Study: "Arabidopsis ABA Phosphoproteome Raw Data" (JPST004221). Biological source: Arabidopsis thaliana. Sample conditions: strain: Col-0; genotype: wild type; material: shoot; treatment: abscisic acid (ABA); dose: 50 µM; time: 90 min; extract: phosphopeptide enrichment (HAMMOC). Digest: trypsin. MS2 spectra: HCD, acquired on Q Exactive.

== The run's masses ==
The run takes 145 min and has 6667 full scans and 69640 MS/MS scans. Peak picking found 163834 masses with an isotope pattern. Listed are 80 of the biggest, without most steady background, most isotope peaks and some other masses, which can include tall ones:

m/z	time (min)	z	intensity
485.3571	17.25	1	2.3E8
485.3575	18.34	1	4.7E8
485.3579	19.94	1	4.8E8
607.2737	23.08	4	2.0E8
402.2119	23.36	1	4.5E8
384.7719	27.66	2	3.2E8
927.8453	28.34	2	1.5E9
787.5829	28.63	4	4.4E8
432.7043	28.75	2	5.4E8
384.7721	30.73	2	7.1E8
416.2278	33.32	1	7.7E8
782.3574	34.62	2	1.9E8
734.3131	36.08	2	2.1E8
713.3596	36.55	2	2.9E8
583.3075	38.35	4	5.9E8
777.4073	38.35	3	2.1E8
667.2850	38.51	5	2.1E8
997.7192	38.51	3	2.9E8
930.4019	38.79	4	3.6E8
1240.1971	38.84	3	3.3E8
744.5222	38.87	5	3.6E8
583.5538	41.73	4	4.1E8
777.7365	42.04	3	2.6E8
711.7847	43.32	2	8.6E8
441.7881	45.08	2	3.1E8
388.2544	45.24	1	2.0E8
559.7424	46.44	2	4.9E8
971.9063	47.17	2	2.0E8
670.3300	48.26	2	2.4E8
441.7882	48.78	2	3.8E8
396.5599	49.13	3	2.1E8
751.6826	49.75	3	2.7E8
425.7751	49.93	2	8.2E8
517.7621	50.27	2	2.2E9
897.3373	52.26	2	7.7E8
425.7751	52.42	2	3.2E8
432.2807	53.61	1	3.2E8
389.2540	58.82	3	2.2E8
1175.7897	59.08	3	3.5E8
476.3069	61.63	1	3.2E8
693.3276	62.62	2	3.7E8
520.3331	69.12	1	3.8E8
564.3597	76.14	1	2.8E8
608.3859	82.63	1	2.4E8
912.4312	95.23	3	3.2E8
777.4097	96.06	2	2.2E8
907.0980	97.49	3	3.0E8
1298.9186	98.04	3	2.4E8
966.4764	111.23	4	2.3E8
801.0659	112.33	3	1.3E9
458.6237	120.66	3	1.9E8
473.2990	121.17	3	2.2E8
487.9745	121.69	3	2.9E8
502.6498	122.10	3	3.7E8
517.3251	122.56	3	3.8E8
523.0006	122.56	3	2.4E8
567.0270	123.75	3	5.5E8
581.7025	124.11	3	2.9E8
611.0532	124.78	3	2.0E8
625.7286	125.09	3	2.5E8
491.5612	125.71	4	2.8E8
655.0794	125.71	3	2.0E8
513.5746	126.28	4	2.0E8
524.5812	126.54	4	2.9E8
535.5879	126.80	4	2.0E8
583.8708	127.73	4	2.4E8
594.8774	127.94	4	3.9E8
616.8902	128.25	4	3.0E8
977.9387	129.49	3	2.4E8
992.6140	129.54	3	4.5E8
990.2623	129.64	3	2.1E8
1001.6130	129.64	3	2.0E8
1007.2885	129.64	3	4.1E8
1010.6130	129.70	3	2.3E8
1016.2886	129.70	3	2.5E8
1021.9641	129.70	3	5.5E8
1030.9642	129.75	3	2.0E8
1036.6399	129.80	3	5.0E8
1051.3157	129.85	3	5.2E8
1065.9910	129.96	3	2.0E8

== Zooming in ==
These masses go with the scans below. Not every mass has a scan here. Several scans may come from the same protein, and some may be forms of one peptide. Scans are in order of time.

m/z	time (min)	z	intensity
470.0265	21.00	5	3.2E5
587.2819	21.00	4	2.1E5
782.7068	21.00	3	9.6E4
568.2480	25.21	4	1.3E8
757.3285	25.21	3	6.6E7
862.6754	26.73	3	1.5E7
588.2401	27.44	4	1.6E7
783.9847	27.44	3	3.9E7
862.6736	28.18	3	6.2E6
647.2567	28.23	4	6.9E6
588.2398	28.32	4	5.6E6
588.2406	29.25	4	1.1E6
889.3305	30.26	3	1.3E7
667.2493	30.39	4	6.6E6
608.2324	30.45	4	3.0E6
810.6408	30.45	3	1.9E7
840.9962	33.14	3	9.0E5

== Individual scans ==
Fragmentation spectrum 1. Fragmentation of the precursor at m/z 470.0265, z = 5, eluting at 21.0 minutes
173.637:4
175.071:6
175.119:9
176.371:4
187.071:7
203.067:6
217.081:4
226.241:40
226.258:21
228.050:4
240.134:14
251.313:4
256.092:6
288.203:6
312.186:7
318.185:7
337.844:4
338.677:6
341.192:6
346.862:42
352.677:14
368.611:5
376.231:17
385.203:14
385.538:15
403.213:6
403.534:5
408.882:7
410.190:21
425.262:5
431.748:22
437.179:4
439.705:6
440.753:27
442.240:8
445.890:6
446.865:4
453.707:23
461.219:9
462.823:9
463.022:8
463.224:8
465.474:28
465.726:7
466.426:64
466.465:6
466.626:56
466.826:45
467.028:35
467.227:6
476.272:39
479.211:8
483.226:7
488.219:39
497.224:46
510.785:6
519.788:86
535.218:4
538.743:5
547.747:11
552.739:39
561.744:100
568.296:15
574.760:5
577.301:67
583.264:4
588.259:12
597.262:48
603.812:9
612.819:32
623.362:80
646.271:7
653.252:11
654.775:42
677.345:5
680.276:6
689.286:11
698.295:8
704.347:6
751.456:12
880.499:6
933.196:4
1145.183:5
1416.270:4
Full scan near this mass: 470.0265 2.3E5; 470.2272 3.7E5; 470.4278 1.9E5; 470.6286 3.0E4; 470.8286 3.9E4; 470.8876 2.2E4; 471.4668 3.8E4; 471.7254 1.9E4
Fragment assignments: 175.12 -> y1 +R, 288.20 -> y2 +I, 425.26 -> y3 +H, 623.36 -> y5 +PT, 312.19 -> y5^2, 751.46 -> y6 +K, 376.23 -> y6^2, 880.50 -> y7 +E, 440.75 -> y7^2, 476.27 -> y8^2 +A, 519.79 -> y9^2 +S, 346.86 -> y9^3, 577.30 -> y10^2 +D, 385.20 -> y10^3, 612.82 -> y11^2 +A, 408.88 -> y11^3, 677.35 -> y12^2 +E, 341.19 -> b3 +RSP, 704.35 -> b6 +EPH, 352.68 -> b6^2, 410.19 -> b7^2 +D, 453.71 -> b8^2 +S, 497.22 -> b9^2 +S, 561.74 -> b10^2 +E, 597.26 -> b11^2 +A, 654.78 -> b12^2 +D, 698.30 -> b13^2 +S, 431.75 -> y7-H2O^2, 510.79 -> y9-H2O^2, 568.30 -> y10-H2O^2, 603.81 -> y11-H2O^2, 488.22 -> b9-H2O^2, 552.74 -> b10-H2O^2, 588.26 -> b11-H2O^2, 689.29 -> b13-H2O^2, 466.43 -> precursor-H2O^5, 466.63 -> precursor-NH3^5, 175.07 -> int SS, 187.07 -> int AD, 203.07 -> int DS, 217.08 -> int SE, 437.18 -> int PHDS, 653.25 -> int PHDSSE, 385.54 -> y10^3 iso1, 466.83 -> precursor-NH3^5 iso1, 467.03 -> precursor-NH3^5 iso2, 467.23 -> precursor-NH3^5 iso3
Candidate: RSPEPHDSSEADSAEKPTHIR
P(correct): 99%
From: Protein BTR1 (BTR1, Q9LZ82)

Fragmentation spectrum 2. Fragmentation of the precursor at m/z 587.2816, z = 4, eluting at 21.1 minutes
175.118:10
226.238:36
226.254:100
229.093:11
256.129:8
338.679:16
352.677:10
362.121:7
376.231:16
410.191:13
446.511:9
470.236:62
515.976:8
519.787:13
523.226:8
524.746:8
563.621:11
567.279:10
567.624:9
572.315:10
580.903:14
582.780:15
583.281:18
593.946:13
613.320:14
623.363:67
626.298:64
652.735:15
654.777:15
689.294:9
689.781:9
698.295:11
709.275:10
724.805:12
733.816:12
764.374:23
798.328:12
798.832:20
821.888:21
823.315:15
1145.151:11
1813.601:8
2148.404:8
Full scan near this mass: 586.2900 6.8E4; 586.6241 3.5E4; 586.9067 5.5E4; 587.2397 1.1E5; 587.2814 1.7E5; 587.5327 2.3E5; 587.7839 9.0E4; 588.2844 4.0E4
Same neutral mass as scan 1, at another charge and at about the same time. Recurring here: that scan's b6^2, b7^2, b12^2, b13^2, y1, y5, y6^2 and y9^2.
Fragment assignments: 175.12 -> y1 +R, 623.36 -> y5, 376.23 -> y6^2 +K, 519.79 -> y9^2 +SAE, 764.37 -> y14^2, 821.89 -> y15^2 +D, 593.95 -> y16^3 +H, 626.30 -> y17^3 +P, 470.24 -> b4, 352.68 -> b6^2 +PH, 410.19 -> b7^2 +D, 654.78 -> b12^2, 698.30 -> b13^2 +S, 733.82 -> b14^2 +A, 798.33 -> b15^2 +E, 689.29 -> b13-H2O^2, 689.78 -> b13-NH3^2, 724.81 -> b14-H2O^2, 582.78 -> precursor-H2O^4, 798.83 -> b15^2 iso1
Candidate: RSPEPHDSSEADSAEKPTHIR
P(correct): 99%
From: Protein BTR1 (BTR1, Q9LZ82)

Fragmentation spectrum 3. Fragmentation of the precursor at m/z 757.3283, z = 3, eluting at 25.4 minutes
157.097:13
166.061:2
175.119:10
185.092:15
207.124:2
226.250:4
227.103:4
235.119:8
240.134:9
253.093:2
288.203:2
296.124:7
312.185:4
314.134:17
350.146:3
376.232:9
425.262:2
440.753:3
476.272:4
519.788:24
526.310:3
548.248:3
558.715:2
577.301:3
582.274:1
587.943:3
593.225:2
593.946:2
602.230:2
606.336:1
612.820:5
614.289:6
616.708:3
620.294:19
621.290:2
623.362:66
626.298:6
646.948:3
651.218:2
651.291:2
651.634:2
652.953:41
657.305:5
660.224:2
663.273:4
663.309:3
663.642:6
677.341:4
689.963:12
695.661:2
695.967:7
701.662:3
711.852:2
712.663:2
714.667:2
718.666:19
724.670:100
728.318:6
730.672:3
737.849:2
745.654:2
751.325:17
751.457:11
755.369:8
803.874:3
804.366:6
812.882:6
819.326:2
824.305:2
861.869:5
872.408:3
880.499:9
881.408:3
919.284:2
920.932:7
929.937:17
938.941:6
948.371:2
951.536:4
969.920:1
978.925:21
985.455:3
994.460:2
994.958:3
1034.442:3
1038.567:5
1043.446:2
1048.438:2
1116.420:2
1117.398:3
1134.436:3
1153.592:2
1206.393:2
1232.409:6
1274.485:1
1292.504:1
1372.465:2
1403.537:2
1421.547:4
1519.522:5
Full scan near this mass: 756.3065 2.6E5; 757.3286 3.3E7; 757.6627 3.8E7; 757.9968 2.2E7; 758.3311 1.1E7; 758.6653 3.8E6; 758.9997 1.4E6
Compared with scan 1, this peptide measures about 76.13 Da lighter. The peaks in common include that scan's y6^2, y7, y7^2, y8^2, y9^2, y10^2, y11^2 and y12^2. Shifted by that mass, divided by the ion's charge: that scan's b12^2 to 616.71 (b11^2 here), b13^2 to 660.22 (b12^2 here).
Fragment assignments: 175.12 -> y1 +R, 288.20 -> y2 +I, 425.26 -> y3 +H, 526.31 -> y4 +T, 623.36 -> y5 +P, 312.19 -> y5^2, 751.46 -> y6 +K, 376.23 -> y6^2, 880.50 -> y7 +E, 440.75 -> y7^2, 951.54 -> y8 +A, 476.27 -> y8^2, 1038.57 -> y9 +S, 519.79 -> y9^2, 1153.59 -> y10 +D, 577.30 -> y10^2, 612.82 -> y11^2 +A, 677.34 -> y12^2 +E, 861.87 -> y15^2 +DSS(ph), 978.93 -> y17^2 +PH, 652.95 -> y17^3, 1043.45 -> y18^2 +E, 695.97 -> y18^3, 728.32 -> y19^3 +P, 185.09 -> b2 +SP, 314.13 -> b3 +E, 548.25 -> b5 +PH, 663.27 -> b6 +D, 1232.41 -> b11, 616.71 -> b11^2, 660.22 -> b12^2 +S, 1519.52 -> b14 +AE, 824.31 -> b15^2 +K, 1048.44 -> b19^2, 606.34 -> y5-NH3, 711.85 -> y13-H3PO4^2, 755.37 -> y14-H3PO4^2, 812.88 -> y15-H3PO4^2, 881.41 -> y16-H3PO4^2, 929.94 -> y17-H3PO4^2, 969.92 -> y17-H2O^2, 994.46 -> y18-H3PO4^2, 1034.44 -> y18-H2O^2, 296.12 -> b3-H2O, 819.33 -> b8-H3PO4, 948.37 -> b9-H3PO4, 1134.44 -> b11-H3PO4, 651.22 -> b12-H2O^2, 1292.50 -> b13-H3PO4, 1372.47 -> b13-H2O, 1421.55 -> b14-H3PO4, 157.10 -> a2, 724.67 -> precursor-H3PO4^3, 751.33 -> precursor-H2O^3, 207.12 -> int PH-CO, 227.10 -> int PE, 235.12 -> int PH, 253.09 -> int HD, 350.15 -> int PHD, 994.96 -> y18-H3PO4^2 iso1
Candidate: SPEPHDSS(ph)EADSAEKPTHIR
P(correct): 90%
Other candidates: SPEPHDS(ph)SEADSAEKPTHIR - 5%
From: Protein BTR1 (BTR1, Q9LZ82)

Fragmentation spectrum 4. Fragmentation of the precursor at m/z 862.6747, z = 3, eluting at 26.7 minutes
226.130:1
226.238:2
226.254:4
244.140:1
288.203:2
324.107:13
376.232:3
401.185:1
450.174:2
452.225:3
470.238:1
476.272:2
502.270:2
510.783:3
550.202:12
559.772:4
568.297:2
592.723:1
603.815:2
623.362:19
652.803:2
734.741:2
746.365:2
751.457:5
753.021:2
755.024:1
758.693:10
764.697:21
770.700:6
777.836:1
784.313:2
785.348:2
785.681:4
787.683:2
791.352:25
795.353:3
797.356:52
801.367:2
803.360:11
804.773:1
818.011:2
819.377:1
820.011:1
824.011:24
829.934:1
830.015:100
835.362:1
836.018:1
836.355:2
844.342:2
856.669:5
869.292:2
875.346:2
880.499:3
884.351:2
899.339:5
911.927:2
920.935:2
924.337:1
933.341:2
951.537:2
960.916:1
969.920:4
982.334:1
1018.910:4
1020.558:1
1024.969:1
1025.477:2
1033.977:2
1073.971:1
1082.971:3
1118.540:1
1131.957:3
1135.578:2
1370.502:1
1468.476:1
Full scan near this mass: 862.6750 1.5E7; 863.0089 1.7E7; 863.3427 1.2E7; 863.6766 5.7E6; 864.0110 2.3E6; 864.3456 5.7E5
Against scan 1, the neutral mass is about 239.91 Da heavier. The peaks in common include scan 1's y2, y5, y6, y6^2, y7 and y8^2.
Fragment assignments: 288.20 -> y2 +IR, 623.36 -> y5 +PTH, 751.46 -> y6 +K, 376.23 -> y6^2, 880.50 -> y7 +E, 951.54 -> y8 +A, 476.27 -> y8^2, 1118.54 -> y9 +S(ph), 559.77 -> y9^2, 652.80 -> y11^2 +AD, 844.34 -> y14^2 +S(ph)SE, 1018.91 -> y17^2 +PHD, 1131.96 -> y19^2 +PE, 324.11 -> b2 +RS(ph), 550.20 -> b4 +PE, 784.31 -> b6 +PH, 899.34 -> b7 +D, 450.17 -> b7^2, 1468.48 -> b12, 734.74 -> b12^2, 982.33 -> b16^2, 1020.56 -> y9-H3PO4, 510.78 -> y9-H3PO4^2, 1135.58 -> y10-H3PO4, 568.30 -> y10-H3PO4^2, 603.82 -> y11-H3PO4^2, 795.35 -> y14-H3PO4^2, 969.92 -> y17-H3PO4^2, 1082.97 -> y19-H3PO4^2, 226.13 -> b2-H3PO4, 452.23 -> b4-H3PO4, 801.37 -> b7-H3PO4, 401.19 -> b7-H3PO4^2, 592.72 -> b10-H3PO4^2, 1370.50 -> b12-H3PO4, 804.77 -> b14-H3PO4^2, 869.29 -> b15-H3PO4^2, 933.34 -> b16-H3PO4^2, 830.02 -> precursor-H3PO4^3, 856.67 -> precursor-H2O^3
Candidate: RS(ph)PEPHDS(ph)SEADS(ph)AEKPTHIR
P(correct): 60%
Other candidates: RS(ph)PEPHDSS(ph)EADS(ph)AEKPTHIR - 40%
From: Protein BTR1 (BTR1, Q9LZ82)

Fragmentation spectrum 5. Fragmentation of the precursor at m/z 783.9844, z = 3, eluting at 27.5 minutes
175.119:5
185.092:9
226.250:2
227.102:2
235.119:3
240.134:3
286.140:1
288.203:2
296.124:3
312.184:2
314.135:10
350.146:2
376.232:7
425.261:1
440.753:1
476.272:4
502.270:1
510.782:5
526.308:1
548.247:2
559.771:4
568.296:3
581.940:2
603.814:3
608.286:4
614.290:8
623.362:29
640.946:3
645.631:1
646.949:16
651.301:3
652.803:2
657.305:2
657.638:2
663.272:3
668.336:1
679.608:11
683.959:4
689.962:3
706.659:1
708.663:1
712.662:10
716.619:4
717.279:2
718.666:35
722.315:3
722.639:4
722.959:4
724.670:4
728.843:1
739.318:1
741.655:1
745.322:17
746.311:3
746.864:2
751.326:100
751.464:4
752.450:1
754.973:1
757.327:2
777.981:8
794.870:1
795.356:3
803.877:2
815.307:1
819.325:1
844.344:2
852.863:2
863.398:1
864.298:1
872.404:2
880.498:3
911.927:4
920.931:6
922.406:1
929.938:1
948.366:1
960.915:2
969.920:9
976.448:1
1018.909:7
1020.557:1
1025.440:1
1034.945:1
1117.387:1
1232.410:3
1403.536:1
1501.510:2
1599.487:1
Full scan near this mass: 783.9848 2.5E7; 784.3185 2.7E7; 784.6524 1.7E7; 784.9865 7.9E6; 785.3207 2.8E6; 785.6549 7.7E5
Relative to scan 3, this peptide measures about 79.97 Da heavier. Shared peaks include that scan's y4, y5, y5^2, y6, y6^2, y7, y7^2 and y8^2. Moved by the same mass, divided by the ion's charge: that scan's b14 to 1599.49, b15^2 to 864.30, y9^2 to 559.77, y11^2 to 652.80, y17^2 to 1018.91.
Fragment assignments: 175.12 -> y1 +R, 288.20 -> y2 +I, 425.26 -> y3 +H, 526.31 -> y4 +T, 623.36 -> y5 +P, 312.18 -> y5^2, 751.46 -> y6 +K, 376.23 -> y6^2, 880.50 -> y7 +E, 440.75 -> y7^2, 476.27 -> y8^2 +A, 559.77 -> y9^2 +S(ph), 652.80 -> y11^2 +AD, 844.34 -> y14^2 +SS(ph)E, 1018.91 -> y17^2 +PHD, 679.61 -> y17^3, 754.97 -> y19^3 +PE, 185.09 -> b2 +SP, 314.14 -> b3 +E, 548.25 -> b5 +PH, 663.27 -> b6 +D, 1117.39 -> b10, 1232.41 -> b11 +D, 1599.49 -> b14 +S(ph)AE, 864.30 -> b15^2 +K, 1020.56 -> y9-H3PO4, 510.78 -> y9-H3PO4^2, 568.30 -> y10-H3PO4^2, 603.81 -> y11-H3PO4^2, 668.34 -> y12-H3PO4^2, 795.36 -> y14-H3PO4^2, 852.86 -> y15-H3PO4^2, 969.92 -> y17-H3PO4^2, 296.12 -> b3-H2O, 819.33 -> b8-H3PO4, 948.37 -> b9-H3PO4, 1501.51 -> b14-H3PO4, 815.31 -> b15-H3PO4^2, 286.14 -> a3, 751.33 -> precursor-H3PO4^3, 777.98 -> precursor-H2O^3, 227.10 -> int PE, 235.12 -> int PH, 350.15 -> int PHD
Candidate: SPEPHDSS(ph)EADS(ph)AEKPTHIR
P(correct): 50%
Other candidates: SPEPHDS(ph)SEADS(ph)AEKPTHIR - 50%
From: Protein BTR1 (BTR1, Q9LZ82)

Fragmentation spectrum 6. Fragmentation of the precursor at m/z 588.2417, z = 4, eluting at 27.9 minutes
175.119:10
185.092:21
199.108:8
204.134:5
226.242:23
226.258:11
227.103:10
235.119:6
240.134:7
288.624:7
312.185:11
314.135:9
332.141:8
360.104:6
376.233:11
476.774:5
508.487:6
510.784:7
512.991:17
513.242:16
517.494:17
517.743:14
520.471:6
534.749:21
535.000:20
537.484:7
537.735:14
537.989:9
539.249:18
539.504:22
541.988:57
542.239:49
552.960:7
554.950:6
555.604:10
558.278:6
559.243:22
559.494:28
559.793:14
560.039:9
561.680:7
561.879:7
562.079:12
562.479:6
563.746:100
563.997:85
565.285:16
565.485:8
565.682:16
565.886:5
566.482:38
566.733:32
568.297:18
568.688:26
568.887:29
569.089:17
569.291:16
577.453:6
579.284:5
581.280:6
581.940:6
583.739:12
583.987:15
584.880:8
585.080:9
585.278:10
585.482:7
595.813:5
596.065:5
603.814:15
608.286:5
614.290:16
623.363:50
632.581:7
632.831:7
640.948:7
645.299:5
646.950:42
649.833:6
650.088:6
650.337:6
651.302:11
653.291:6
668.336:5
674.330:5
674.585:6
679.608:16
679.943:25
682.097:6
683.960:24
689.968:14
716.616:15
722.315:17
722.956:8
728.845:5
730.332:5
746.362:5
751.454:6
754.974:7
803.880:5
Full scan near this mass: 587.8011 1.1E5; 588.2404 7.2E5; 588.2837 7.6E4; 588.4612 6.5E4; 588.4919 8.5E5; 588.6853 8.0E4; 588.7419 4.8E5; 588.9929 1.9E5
Against scan 3, this peptide measures about 79.97 Da heavier. Recurring here: that scan's b2, b3, y1, y5, y5^2, y6 and y6^2. Shifted by that mass, divided by the ion's charge: scan 3's y17^3 to 679.61, y19^3 to 754.97.
Fragment assignments: 175.12 -> y1 +R, 623.36 -> y5, 312.19 -> y5^2, 751.45 -> y6 +K, 376.23 -> y6^2, 679.61 -> y17^3, 754.97 -> y19^3 +PE, 566.48 -> y19^4, 185.09 -> b2 +SP, 314.14 -> b3 +E, 332.14 -> b6^2 +PHD, 510.78 -> y9-H3PO4^2, 568.30 -> y10-H3PO4^2, 603.81 -> y11-H3PO4^2, 668.34 -> y12-H3PO4^2, 563.75 -> precursor-H3PO4^4, 583.74 -> precursor-H2O^4, 583.99 -> precursor-NH3^4, 564.00 -> precursor-H3PO4^4 iso1, 566.73 -> y19^4 iso1, 679.94 -> y17^3 iso1
Candidate: SPEPHDS(ph)SEADS(ph)AEKPTHIR
P(correct): 50%
Other candidates: SPEPHDSS(ph)EADS(ph)AEKPTHIR - 45%
From: Protein BTR1 (BTR1, Q9LZ82)

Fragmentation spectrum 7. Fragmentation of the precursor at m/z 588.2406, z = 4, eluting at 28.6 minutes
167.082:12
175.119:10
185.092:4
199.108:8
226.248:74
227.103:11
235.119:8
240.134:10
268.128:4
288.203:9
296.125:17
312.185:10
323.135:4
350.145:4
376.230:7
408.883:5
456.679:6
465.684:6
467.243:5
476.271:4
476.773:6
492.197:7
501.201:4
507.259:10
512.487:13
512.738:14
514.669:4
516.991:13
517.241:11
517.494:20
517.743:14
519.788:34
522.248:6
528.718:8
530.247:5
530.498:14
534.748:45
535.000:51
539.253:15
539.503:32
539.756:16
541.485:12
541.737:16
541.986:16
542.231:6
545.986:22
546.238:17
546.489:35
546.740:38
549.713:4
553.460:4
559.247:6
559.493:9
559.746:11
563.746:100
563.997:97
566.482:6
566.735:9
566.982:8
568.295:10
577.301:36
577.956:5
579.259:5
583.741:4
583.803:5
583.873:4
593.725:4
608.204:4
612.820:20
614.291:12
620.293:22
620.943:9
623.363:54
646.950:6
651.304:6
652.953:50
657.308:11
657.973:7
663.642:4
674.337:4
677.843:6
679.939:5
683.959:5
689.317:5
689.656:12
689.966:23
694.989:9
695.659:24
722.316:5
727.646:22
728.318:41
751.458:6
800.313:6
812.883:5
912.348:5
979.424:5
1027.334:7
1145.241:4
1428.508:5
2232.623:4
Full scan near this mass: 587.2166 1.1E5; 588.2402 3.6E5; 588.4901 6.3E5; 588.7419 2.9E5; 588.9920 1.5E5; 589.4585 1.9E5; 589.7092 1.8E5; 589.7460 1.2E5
Relative to scan 3, the neutral mass is about 79.97 Da heavier. Shared peaks include scan 3's y6, y6^2, y8^2, y9^2, y10^2, y11^2, y17^3 and y19^3.
Fragment assignments: 175.12 -> y1 +R, 288.20 -> y2 +I, 623.36 -> y5 +PTH, 312.19 -> y5^2, 751.46 -> y6 +K, 376.23 -> y6^2, 476.27 -> y8^2 +AE, 519.79 -> y9^2 +S, 577.30 -> y10^2 +D, 612.82 -> y11^2 +A, 408.88 -> y11^3, 652.95 -> y17^3, 728.32 -> y19^3 +PE, 546.49 -> y19^4, 568.30 -> y10-H2O^2, 812.88 -> y15-H3PO4^2, 167.08 -> b2-H3PO4, 296.13 -> b3-H3PO4, 323.14 -> b6-H3PO4^2, 514.67 -> b9-H3PO4^2, 563.75 -> precursor-H3PO4^4, 583.74 -> precursor-H2O^4, 350.15 -> int PHD, 546.74 -> y19^4 iso1, 564.00 -> precursor-H3PO4^4 iso1
Candidate: S(ph)PEPHDS(ph)SEADSAEKPTHIR
P(correct): 60%
Other candidates: S(ph)PEPHDSS(ph)EADSAEKPTHIR - 35%
From: Protein BTR1 (BTR1, Q9LZ82)

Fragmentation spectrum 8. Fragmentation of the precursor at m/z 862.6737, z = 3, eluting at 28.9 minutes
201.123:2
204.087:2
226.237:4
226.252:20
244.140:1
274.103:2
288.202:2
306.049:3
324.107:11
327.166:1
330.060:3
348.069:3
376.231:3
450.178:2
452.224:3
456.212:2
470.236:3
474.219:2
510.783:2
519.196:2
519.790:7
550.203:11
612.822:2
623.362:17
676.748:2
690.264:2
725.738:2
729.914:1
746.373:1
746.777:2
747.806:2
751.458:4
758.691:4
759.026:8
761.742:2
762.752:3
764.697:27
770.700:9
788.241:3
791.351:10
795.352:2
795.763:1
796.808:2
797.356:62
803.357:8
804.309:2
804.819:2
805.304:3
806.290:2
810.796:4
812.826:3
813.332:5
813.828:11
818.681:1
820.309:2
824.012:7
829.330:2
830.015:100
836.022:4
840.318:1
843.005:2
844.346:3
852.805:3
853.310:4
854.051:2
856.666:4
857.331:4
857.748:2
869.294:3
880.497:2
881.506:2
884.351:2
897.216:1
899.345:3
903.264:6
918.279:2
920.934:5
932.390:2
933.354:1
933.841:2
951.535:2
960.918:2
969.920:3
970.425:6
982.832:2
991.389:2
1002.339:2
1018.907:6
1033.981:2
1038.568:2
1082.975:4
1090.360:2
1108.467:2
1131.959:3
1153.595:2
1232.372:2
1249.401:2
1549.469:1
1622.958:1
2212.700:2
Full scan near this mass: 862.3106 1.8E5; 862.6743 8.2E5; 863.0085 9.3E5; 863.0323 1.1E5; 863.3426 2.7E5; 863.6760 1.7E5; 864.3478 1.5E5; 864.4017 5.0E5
Relative to scan 2, this peptide measures about 239.90 Da heavier. Shared peaks include that scan's y5, y6^2 and y9^2. Shifted by that mass, divided by the ion's charge: that scan's b15^2 to 918.28.
Fragment assignments: 288.20 -> y2 +IR, 623.36 -> y5 +PTH, 751.46 -> y6 +K, 376.23 -> y6^2, 880.50 -> y7 +E, 951.54 -> y8 +A, 1038.57 -> y9 +S, 519.79 -> y9^2, 1153.60 -> y10 +D, 612.82 -> y11^2 +A, 844.35 -> y14^2 +S(ph)S(ph)E, 1018.91 -> y17^2 +PHD, 1131.96 -> y19^2 +PE, 324.11 -> b2 +RS(ph), 550.20 -> b4 +PE, 899.35 -> b7 +PHD, 450.18 -> b7^2, 918.28 -> b15^2, 510.78 -> y9-H2O^2, 795.35 -> y14-H3PO4^2, 969.92 -> y17-H3PO4^2, 1082.98 -> y19-H3PO4^2, 452.22 -> b4-H3PO4, 725.74 -> b12-H3PO4^2, 869.29 -> b15-H3PO4^2, 933.35 -> b16-H3PO4^2, 830.02 -> precursor-H3PO4^3, 856.67 -> precursor-H2O^3, 274.10 -> int ADS, 881.51 -> y7 iso1, 970.43 -> y17-H3PO4^2 iso1
Candidate: RS(ph)PEPHDS(ph)S(ph)EADSAEKPTHIR
P(correct): 95%
From: Protein BTR1 (BTR1, Q9LZ82)

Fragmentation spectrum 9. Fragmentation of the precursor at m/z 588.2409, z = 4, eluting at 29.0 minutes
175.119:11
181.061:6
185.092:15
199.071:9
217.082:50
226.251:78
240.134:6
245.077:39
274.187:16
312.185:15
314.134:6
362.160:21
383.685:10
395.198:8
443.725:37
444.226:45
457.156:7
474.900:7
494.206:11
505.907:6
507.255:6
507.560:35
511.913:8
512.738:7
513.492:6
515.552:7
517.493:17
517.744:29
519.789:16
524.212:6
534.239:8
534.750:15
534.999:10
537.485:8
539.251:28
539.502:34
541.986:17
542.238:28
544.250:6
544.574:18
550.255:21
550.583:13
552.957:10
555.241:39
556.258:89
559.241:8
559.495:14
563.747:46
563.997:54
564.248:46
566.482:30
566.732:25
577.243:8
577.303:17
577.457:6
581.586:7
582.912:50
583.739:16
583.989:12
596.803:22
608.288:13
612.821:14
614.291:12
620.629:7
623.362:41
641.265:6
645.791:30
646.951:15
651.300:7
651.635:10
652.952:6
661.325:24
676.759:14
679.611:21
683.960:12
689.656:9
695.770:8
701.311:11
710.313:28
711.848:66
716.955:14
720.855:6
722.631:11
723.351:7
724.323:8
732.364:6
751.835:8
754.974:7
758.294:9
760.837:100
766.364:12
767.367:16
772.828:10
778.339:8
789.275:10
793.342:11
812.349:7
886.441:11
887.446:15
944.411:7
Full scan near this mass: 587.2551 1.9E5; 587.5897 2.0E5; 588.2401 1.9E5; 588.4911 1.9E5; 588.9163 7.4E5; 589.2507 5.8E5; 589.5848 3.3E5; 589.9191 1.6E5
Compared with scan 3, this peptide measures about 79.97 Da heavier. The peaks in common include scan 3's b2, b3, y1, y5, y5^2, y9^2, y10^2 and y11^2. Moved by the same mass, divided by the ion's charge: scan 3's y17^3 to 679.61, y19^3 to 754.97.
Fragment assignments: 175.12 -> y1 +R, 623.36 -> y5, 312.19 -> y5^2, 519.79 -> y9^2, 577.30 -> y10^2 +D, 612.82 -> y11^2 +A, 760.84 -> y13^2 +S(ph)E, 507.56 -> y13^3, 679.61 -> y17^3, 754.97 -> y19^3 +PE, 566.48 -> y19^4, 185.09 -> b2 +SP, 314.13 -> b3 +E, 711.85 -> y13-H3PO4^2, 751.84 -> y13-H2O^2, 563.75 -> precursor-H3PO4^4, 583.74 -> precursor-H2O^4, 583.99 -> precursor-NH3^4, 564.00 -> precursor-H3PO4^4 iso1, 564.25 -> precursor-H3PO4^4 iso2, 566.73 -> y19^4 iso1
Candidate: SPEPHDS(ph)S(ph)EADSAEKPTHIR
P(correct): 75%
Other candidates: S(ph)PEPHDS(ph)SEADSAEKPTHIR - 5%; S(ph)PEPHDSS(ph)EADSAEKPTHIR - 5%
From: Protein BTR1 (BTR1, Q9LZ82)

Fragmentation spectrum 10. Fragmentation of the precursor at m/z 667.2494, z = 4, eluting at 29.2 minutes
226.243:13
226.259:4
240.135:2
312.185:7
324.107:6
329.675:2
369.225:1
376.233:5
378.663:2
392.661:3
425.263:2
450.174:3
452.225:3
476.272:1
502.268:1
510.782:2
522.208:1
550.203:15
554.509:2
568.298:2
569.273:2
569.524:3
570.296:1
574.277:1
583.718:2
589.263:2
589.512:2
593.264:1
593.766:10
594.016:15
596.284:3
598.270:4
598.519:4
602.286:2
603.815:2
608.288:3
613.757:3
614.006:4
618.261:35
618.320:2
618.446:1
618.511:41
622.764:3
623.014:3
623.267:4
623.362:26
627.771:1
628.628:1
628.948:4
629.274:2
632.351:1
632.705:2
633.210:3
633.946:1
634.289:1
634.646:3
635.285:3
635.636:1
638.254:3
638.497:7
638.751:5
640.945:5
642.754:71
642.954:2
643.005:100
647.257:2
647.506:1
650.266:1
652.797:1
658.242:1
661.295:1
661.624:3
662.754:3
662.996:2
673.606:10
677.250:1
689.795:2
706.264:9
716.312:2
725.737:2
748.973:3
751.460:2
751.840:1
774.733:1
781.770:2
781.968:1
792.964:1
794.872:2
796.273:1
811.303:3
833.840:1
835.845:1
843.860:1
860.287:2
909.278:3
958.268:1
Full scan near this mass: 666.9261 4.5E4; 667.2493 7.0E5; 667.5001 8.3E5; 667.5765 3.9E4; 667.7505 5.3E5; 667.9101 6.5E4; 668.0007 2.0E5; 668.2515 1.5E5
Compared with scan 8, this peptide measures about 79.97 Da heavier. The peaks in common include that scan's b2, b4, b7^2, y5, y6 and y6^2. Shifted by that mass, divided by the ion's charge: that scan's b15^2 to 958.27.
Fragment assignments: 425.26 -> y3 +HIR, 623.36 -> y5 +PT, 312.19 -> y5^2, 751.46 -> y6 +K, 376.23 -> y6^2, 476.27 -> y8^2 +AE, 706.26 -> y17^3, 324.11 -> b2 +RS(ph), 550.20 -> b4 +PE, 647.26 -> b5 +P, 392.66 -> b6^2 +H, 450.17 -> b7^2 +D, 774.73 -> b12^2, 958.27 -> b15^2 +S(ph)AE, 510.78 -> y9-H3PO4^2, 568.30 -> y10-H3PO4^2, 603.82 -> y11-H3PO4^2, 751.84 -> y13-H3PO4^2, 452.23 -> b4-H3PO4, 632.71 -> b10-H3PO4^2, 725.74 -> b12-H3PO4^2, 909.28 -> b15-H3PO4^2, 522.21 -> a4, 642.75 -> precursor-H3PO4^4, 663.00 -> precursor-NH3^4, 633.21 -> b10-H3PO4^2 iso1, 643.01 -> precursor-H3PO4^4 iso1
Candidate: RS(ph)PEPHDS(ph)S(ph)EADS(ph)AEKPTHIR
P(correct): 99%
From: Protein BTR1 (BTR1, Q9LZ82)

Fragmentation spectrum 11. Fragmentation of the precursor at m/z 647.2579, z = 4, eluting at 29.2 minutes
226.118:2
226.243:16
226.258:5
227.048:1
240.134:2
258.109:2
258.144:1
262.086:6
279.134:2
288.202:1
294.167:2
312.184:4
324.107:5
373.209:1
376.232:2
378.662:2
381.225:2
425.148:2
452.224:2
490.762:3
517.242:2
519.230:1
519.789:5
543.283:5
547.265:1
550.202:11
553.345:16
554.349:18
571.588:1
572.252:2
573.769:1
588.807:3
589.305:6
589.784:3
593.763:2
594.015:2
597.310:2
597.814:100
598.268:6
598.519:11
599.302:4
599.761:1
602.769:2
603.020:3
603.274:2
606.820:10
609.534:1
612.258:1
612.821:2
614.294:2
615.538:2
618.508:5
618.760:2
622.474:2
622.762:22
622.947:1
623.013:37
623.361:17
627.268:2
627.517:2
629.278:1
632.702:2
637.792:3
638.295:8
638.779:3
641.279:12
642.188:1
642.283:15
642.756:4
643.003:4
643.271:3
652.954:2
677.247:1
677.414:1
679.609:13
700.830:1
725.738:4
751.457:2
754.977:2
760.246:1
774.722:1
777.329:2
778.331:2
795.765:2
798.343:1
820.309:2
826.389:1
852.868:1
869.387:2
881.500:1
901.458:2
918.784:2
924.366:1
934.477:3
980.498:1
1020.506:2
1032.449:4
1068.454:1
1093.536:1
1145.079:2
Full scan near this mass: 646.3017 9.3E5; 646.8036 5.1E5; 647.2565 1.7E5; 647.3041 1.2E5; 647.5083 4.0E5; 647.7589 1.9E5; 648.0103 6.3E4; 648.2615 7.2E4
The same neutral mass as scan 8, at another charge and at about the same time. Recurring here: that scan's b2, b4, y2, y5, y6, y6^2, y9^2 and y11^2.
Fragment assignments: 288.20 -> y2 +IR, 623.36 -> y5 +PTH, 312.18 -> y5^2, 751.46 -> y6 +K, 376.23 -> y6^2, 519.79 -> y9^2 +SAE, 612.82 -> y11^2 +AD, 679.61 -> y17^3, 754.98 -> y19^3 +PE, 324.11 -> b2 +RS(ph), 550.20 -> b4 +PE, 774.72 -> b12^2, 852.87 -> y15-H3PO4^2, 452.22 -> b4-H3PO4, 632.70 -> b10-H3PO4^2, 725.74 -> b12-H3PO4^2, 622.76 -> precursor-H3PO4^4, 642.76 -> precursor-H2O^4, 643.00 -> precursor-NH3^4, 623.01 -> precursor-H3PO4^4 iso1
Candidate: RS(ph)PEPHDS(ph)S(ph)EADSAEKPTHIR
P(correct): 85%
From: Protein BTR1 (BTR1, Q9LZ82)

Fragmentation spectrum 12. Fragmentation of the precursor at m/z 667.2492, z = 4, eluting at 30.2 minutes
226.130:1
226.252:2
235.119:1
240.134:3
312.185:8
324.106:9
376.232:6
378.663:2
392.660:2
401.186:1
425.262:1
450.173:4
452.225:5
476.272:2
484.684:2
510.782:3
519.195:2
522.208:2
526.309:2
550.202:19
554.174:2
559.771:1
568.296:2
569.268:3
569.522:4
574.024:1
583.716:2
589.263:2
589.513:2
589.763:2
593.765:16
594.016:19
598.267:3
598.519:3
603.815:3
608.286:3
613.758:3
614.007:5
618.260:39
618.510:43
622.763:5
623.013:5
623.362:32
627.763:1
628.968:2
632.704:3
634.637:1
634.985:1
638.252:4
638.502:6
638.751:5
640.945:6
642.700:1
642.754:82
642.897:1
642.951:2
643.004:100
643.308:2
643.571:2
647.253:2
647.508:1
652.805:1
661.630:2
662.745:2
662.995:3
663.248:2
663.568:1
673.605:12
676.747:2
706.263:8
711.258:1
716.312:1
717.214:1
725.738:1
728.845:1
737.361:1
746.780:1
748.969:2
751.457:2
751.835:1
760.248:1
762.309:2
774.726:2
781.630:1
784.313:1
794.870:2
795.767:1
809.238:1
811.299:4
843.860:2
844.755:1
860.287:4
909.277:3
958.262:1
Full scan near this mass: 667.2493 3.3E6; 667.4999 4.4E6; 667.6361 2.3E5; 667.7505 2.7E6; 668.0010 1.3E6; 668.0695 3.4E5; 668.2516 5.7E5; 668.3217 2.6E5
Same precursor as scan 10. Recurring here: that scan's b15^2, y3, y5, y5^2, y6, y6^2, y8^2 and y17^3.
Fragment assignments: 425.26 -> y3 +HIR, 526.31 -> y4 +T, 623.36 -> y5 +P, 312.19 -> y5^2, 751.46 -> y6 +K, 376.23 -> y6^2, 476.27 -> y8^2 +AE, 559.77 -> y9^2 +S(ph), 652.81 -> y11^2 +AD, 706.26 -> y17^3, 781.63 -> y19^3 +PE, 324.11 -> b2 +RS(ph), 550.20 -> b4 +PE, 647.25 -> b5 +P, 784.31 -> b6 +H, 392.66 -> b6^2, 450.17 -> b7^2 +D, 717.21 -> b11^2, 774.73 -> b12^2 +D, 958.26 -> b15^2 +S(ph)AE, 510.78 -> y9-H3PO4^2, 568.30 -> y10-H3PO4^2, 603.82 -> y11-H3PO4^2, 751.84 -> y13-H3PO4^2, 226.13 -> b2-H3PO4, 452.23 -> b4-H3PO4, 401.19 -> b7-H3PO4^2, 484.68 -> b8-H3PO4^2, 632.70 -> b10-H3PO4^2, 725.74 -> b12-H3PO4^2, 809.24 -> b13-H3PO4^2, 844.76 -> b14-H3PO4^2, 909.28 -> b15-H3PO4^2, 522.21 -> a4, 642.75 -> precursor-H3PO4^4, 662.75 -> precursor-H2O^4, 663.00 -> precursor-NH3^4, 643.00 -> precursor-H3PO4^4 iso1, 663.25 -> precursor-NH3^4 iso1
Candidate: RS(ph)PEPHDS(ph)S(ph)EADS(ph)AEKPTHIR
P(correct): 99%
From: Protein BTR1 (BTR1, Q9LZ82)

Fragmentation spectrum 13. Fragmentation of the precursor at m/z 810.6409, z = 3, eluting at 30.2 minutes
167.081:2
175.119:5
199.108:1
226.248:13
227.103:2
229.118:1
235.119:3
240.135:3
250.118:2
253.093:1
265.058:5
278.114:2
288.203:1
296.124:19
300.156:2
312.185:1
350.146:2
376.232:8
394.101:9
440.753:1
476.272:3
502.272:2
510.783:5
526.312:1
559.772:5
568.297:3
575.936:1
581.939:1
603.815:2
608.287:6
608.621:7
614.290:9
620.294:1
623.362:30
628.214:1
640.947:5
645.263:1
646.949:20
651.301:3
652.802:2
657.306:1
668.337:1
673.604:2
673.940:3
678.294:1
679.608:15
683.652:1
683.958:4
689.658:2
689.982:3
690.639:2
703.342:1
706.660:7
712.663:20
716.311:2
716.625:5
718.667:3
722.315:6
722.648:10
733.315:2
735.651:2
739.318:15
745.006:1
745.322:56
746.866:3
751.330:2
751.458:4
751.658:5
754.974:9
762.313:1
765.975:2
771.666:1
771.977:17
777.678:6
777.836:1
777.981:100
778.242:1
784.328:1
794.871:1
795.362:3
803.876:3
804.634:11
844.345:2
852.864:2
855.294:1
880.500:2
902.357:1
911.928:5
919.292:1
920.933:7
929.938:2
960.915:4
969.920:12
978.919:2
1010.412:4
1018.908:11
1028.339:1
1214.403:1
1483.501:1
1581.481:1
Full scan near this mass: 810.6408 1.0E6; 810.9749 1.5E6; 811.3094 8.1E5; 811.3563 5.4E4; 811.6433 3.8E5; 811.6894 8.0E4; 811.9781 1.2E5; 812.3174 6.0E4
Relative to scan 3, this peptide measures about 159.94 Da heavier. The peaks in common include that scan's y4, y5, y5^2, y6, y6^2, y7, y7^2 and y8^2.
Fragment assignments: 175.12 -> y1 +R, 288.20 -> y2 +I, 526.31 -> y4 +TH, 623.36 -> y5 +P, 312.19 -> y5^2, 751.46 -> y6 +K, 376.23 -> y6^2, 880.50 -> y7 +E, 440.75 -> y7^2, 476.27 -> y8^2 +A, 559.77 -> y9^2 +S(ph), 652.80 -> y11^2 +AD, 844.35 -> y14^2 +S(ph)SE, 1018.91 -> y17^2 +PHD, 679.61 -> y17^3, 754.97 -> y19^3 +PE, 265.06 -> b2 +S(ph)P, 394.10 -> b3 +E, 628.21 -> b5 +PH, 510.78 -> y9-H3PO4^2, 568.30 -> y10-H3PO4^2, 603.82 -> y11-H3PO4^2, 668.34 -> y12-H3PO4^2, 852.86 -> y15-H3PO4^2, 969.92 -> y17-H3PO4^2, 167.08 -> b2-H3PO4, 296.12 -> b3-H3PO4, 645.26 -> b6-H3PO4, 1028.34 -> b9-H3PO4, 1214.40 -> b11-H3PO4, 1581.48 -> b14-H3PO4, 855.29 -> b15-H3PO4^2, 777.98 -> precursor-H3PO4^3, 804.63 -> precursor-H2O^3, 199.11 -> int PT, 227.10 -> int PE, 235.12 -> int PH, 253.09 -> int HD, 350.15 -> int PHD
Candidate: S(ph)PEPHDS(ph)SEADS(ph)AEKPTHIR
P(correct): 50%
Other candidates: S(ph)PEPHDSS(ph)EADS(ph)AEKPTHIR - 50%
From: Protein BTR1 (BTR1, Q9LZ82)

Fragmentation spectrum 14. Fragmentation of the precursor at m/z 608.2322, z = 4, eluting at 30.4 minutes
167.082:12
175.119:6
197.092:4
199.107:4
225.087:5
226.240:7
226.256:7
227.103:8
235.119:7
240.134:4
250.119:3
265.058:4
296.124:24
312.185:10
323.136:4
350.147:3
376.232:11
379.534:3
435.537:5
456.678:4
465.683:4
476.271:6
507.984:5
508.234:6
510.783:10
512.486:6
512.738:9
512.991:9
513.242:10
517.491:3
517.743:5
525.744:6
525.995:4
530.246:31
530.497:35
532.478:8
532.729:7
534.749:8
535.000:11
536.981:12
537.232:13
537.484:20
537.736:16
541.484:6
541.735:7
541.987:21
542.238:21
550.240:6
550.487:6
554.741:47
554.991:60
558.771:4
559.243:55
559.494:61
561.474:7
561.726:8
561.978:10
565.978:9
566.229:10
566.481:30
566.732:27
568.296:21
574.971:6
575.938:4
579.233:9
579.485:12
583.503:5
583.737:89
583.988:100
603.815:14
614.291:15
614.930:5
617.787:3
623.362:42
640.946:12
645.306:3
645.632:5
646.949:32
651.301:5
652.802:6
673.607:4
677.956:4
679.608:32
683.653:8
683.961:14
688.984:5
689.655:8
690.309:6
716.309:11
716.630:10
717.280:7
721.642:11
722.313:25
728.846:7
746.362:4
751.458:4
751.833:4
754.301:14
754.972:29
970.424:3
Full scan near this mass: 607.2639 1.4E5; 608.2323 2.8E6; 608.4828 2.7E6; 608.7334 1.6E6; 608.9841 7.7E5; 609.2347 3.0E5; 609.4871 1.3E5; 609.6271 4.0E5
Against scan 3, this peptide measures about 159.94 Da heavier. The peaks in common include scan 3's y1, y5, y5^2, y6, y6^2 and y8^2.
Fragment assignments: 175.12 -> y1 +R, 623.36 -> y5, 312.19 -> y5^2, 751.46 -> y6 +K, 376.23 -> y6^2, 476.27 -> y8^2 +AE, 652.80 -> y11^2 +ADS(ph), 435.54 -> y11^3, 679.61 -> y17^3, 754.97 -> y19^3 +PE, 566.48 -> y19^4, 265.06 -> b2 +S(ph)P, 510.78 -> y9-H3PO4^2, 568.30 -> y10-H3PO4^2, 603.82 -> y11-H3PO4^2, 751.83 -> y13-H3PO4^2, 167.08 -> b2-H3PO4, 296.12 -> b3-H3PO4, 323.14 -> b6-H3PO4^2, 583.74 -> precursor-H3PO4^4, 350.15 -> int PHD, 566.73 -> y19^4 iso1, 583.99 -> precursor-H3PO4^4 iso1
Candidate: S(ph)PEPHDSS(ph)EADS(ph)AEKPTHIR
P(correct): 60%
Other candidates: S(ph)PEPHDS(ph)SEADS(ph)AEKPTHIR - 35%
From: Protein BTR1 (BTR1, Q9LZ82)

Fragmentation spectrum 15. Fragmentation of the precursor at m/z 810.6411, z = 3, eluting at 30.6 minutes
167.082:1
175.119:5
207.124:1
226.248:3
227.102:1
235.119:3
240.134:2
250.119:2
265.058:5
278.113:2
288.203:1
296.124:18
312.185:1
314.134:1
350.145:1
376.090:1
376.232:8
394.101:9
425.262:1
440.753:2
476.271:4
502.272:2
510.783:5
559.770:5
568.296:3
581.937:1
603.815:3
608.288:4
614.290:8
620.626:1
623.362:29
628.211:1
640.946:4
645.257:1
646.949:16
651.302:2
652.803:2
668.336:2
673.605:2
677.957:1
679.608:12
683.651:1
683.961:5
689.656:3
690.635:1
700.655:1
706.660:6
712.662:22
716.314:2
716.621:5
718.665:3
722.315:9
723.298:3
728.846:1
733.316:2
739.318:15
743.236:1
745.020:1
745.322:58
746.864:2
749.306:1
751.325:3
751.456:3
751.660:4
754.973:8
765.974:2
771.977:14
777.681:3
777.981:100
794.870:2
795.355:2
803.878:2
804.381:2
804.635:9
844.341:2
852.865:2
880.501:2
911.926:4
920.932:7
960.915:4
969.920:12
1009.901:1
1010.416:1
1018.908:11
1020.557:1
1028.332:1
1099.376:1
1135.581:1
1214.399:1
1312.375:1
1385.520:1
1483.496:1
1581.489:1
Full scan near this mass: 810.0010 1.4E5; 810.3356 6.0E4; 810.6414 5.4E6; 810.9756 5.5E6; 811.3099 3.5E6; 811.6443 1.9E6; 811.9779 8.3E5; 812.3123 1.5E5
Fragment assignments: 175.12 -> y1 +R, 288.20 -> y2 +I, 425.26 -> y3 +H, 623.36 -> y5 +PT, 312.19 -> y5^2, 751.46 -> y6 +K, 376.23 -> y6^2, 880.50 -> y7 +E, 440.75 -> y7^2, 476.27 -> y8^2 +A, 559.77 -> y9^2 +S(ph), 652.80 -> y11^2 +AD, 844.34 -> y14^2 +SS(ph)E, 1018.91 -> y17^2 +PHD, 679.61 -> y17^3, 754.97 -> y19^3 +PE, 265.06 -> b2 +S(ph)P, 394.10 -> b3 +E, 628.21 -> b5 +PH, 743.24 -> b6 +D, 1312.38 -> b11, 1020.56 -> y9-H3PO4, 510.78 -> y9-H3PO4^2, 1135.58 -> y10-H3PO4, 568.30 -> y10-H3PO4^2, 603.82 -> y11-H3PO4^2, 668.34 -> y12-H3PO4^2, 795.36 -> y14-H3PO4^2, 852.87 -> y15-H3PO4^2, 969.92 -> y17-H3PO4^2, 1009.90 -> y17-H2O^2, 167.08 -> b2-H3PO4, 296.12 -> b3-H3PO4, 376.09 -> b3-H2O, 645.26 -> b6-H3PO4, 1028.33 -> b9-H3PO4, 1099.38 -> b10-H3PO4, 1214.40 -> b11-H3PO4, 1581.49 -> b14-H3PO4, 777.98 -> precursor-H3PO4^3, 804.64 -> precursor-H2O^3, 207.12 -> int PH-CO, 227.10 -> int PE, 235.12 -> int PH, 350.15 -> int PHD
Candidate: S(ph)PEPHDSS(ph)EADS(ph)AEKPTHIR
P(correct): 50%
Other candidates: S(ph)PEPHDS(ph)SEADS(ph)AEKPTHIR - 50%
From: Protein BTR1 (BTR1, Q9LZ82)

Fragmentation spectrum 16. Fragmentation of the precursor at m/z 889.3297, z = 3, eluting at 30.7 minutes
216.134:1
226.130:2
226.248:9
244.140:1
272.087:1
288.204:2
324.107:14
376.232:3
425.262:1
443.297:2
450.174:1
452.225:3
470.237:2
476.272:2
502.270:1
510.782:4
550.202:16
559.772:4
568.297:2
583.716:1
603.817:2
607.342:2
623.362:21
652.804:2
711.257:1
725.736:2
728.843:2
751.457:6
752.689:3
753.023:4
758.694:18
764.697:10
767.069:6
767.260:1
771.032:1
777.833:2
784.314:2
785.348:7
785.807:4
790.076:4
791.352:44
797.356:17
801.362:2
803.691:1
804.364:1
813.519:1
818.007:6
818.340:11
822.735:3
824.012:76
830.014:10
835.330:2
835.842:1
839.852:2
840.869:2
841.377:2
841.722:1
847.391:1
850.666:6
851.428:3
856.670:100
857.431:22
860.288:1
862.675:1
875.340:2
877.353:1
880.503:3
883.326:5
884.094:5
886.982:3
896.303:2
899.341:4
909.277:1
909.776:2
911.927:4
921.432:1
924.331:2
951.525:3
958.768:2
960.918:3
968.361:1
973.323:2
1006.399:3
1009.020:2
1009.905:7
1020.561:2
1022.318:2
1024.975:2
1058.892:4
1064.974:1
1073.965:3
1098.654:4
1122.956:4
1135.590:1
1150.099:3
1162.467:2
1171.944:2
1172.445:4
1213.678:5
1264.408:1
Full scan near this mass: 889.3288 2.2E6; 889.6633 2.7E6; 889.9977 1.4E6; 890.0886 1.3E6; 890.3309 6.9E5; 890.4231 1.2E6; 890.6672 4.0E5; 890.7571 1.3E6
Same neutral mass as scan 12, in a different charge state and at about the same time. Recurring here: that scan's b7^2, y3, y5, y6, y6^2, y8^2, y9^2 and y11^2.
Fragment assignments: 288.20 -> y2 +IR, 425.26 -> y3 +H, 623.36 -> y5 +PT, 751.46 -> y6 +K, 376.23 -> y6^2, 880.50 -> y7 +E, 476.27 -> y8^2 +A, 559.77 -> y9^2 +S(ph), 652.80 -> y11^2 +AD, 1058.89 -> y17^2, 1171.94 -> y19^2 +PE, 324.11 -> b2 +RS(ph), 550.20 -> b4 +PE, 784.31 -> b6 +PH, 899.34 -> b7 +D, 450.17 -> b7^2, 1022.32 -> b16^2, 1020.56 -> y9-H3PO4, 510.78 -> y9-H3PO4^2, 1135.59 -> y10-H3PO4, 568.30 -> y10-H3PO4^2, 603.82 -> y11-H3PO4^2, 835.33 -> y14-H3PO4^2, 1009.91 -> y17-H3PO4^2, 1122.96 -> y19-H3PO4^2, 226.13 -> b2-H3PO4, 452.23 -> b4-H3PO4, 801.36 -> b7-H3PO4, 968.36 -> b8-H3PO4, 1264.41 -> b10-H3PO4, 725.74 -> b12-H3PO4^2, 909.28 -> b15-H3PO4^2, 973.32 -> b16-H3PO4^2, 856.67 -> precursor-H3PO4^3, 883.33 -> precursor-H2O^3, 909.78 -> b15-H3PO4^2 iso1, 1172.45 -> y19^2 iso1
Candidate: RS(ph)PEPHDS(ph)S(ph)EADS(ph)AEKPTHIR
P(correct): 98%
From: Protein BTR1 (BTR1, Q9LZ82)

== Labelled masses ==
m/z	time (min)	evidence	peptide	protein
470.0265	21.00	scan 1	RSPEPHDSSEADSAEKPTHIR	BTR1
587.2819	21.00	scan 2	RSPEPHDSSEADSAEKPTHIR	BTR1
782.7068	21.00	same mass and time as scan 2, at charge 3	RSPEPHDSSEADSAEKPTHIR	BTR1
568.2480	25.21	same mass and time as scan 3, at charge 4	SPEPHDSS(ph)EADSAEKPTHIR (site uncertain)	BTR1
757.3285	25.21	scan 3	SPEPHDSS(ph)EADSAEKPTHIR (site uncertain)	BTR1
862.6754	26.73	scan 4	RS(ph)PEPHDS(ph)SEADS(ph)AEKPTHIR (site uncertain)	BTR1
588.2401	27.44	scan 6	SPEPHDS(ph)SEADS(ph)AEKPTHIR (site uncertain)	BTR1
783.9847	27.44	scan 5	SPEPHDSS(ph)EADS(ph)AEKPTHIR (site uncertain)	BTR1
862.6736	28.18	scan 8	RS(ph)PEPHDS(ph)S(ph)EADSAEKPTHIR	BTR1
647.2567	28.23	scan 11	RS(ph)PEPHDS(ph)S(ph)EADSAEKPTHIR	BTR1
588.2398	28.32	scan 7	S(ph)PEPHDS(ph)SEADSAEKPTHIR (site uncertain)	BTR1
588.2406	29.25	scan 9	SPEPHDS(ph)S(ph)EADSAEKPTHIR (site uncertain)	BTR1
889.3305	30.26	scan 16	RS(ph)PEPHDS(ph)S(ph)EADS(ph)AEKPTHIR	BTR1
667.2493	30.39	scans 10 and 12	RS(ph)PEPHDS(ph)S(ph)EADS(ph)AEKPTHIR	BTR1
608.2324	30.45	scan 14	S(ph)PEPHDSS(ph)EADS(ph)AEKPTHIR (site uncertain)	BTR1
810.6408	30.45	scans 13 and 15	S(ph)PEPHDS(ph)SEADS(ph)AEKPTHIR (site uncertain)	BTR1
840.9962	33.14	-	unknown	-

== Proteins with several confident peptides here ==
- Scans 1, 2, 3, 4, 5, 6, 7, 8, 9, 10, 11, 12, 13, 14, 15 and 16: 2 peptides of Protein BTR1 (BTR1, Q9LZ82). These scans cover residues 18-38 of its 313 residues.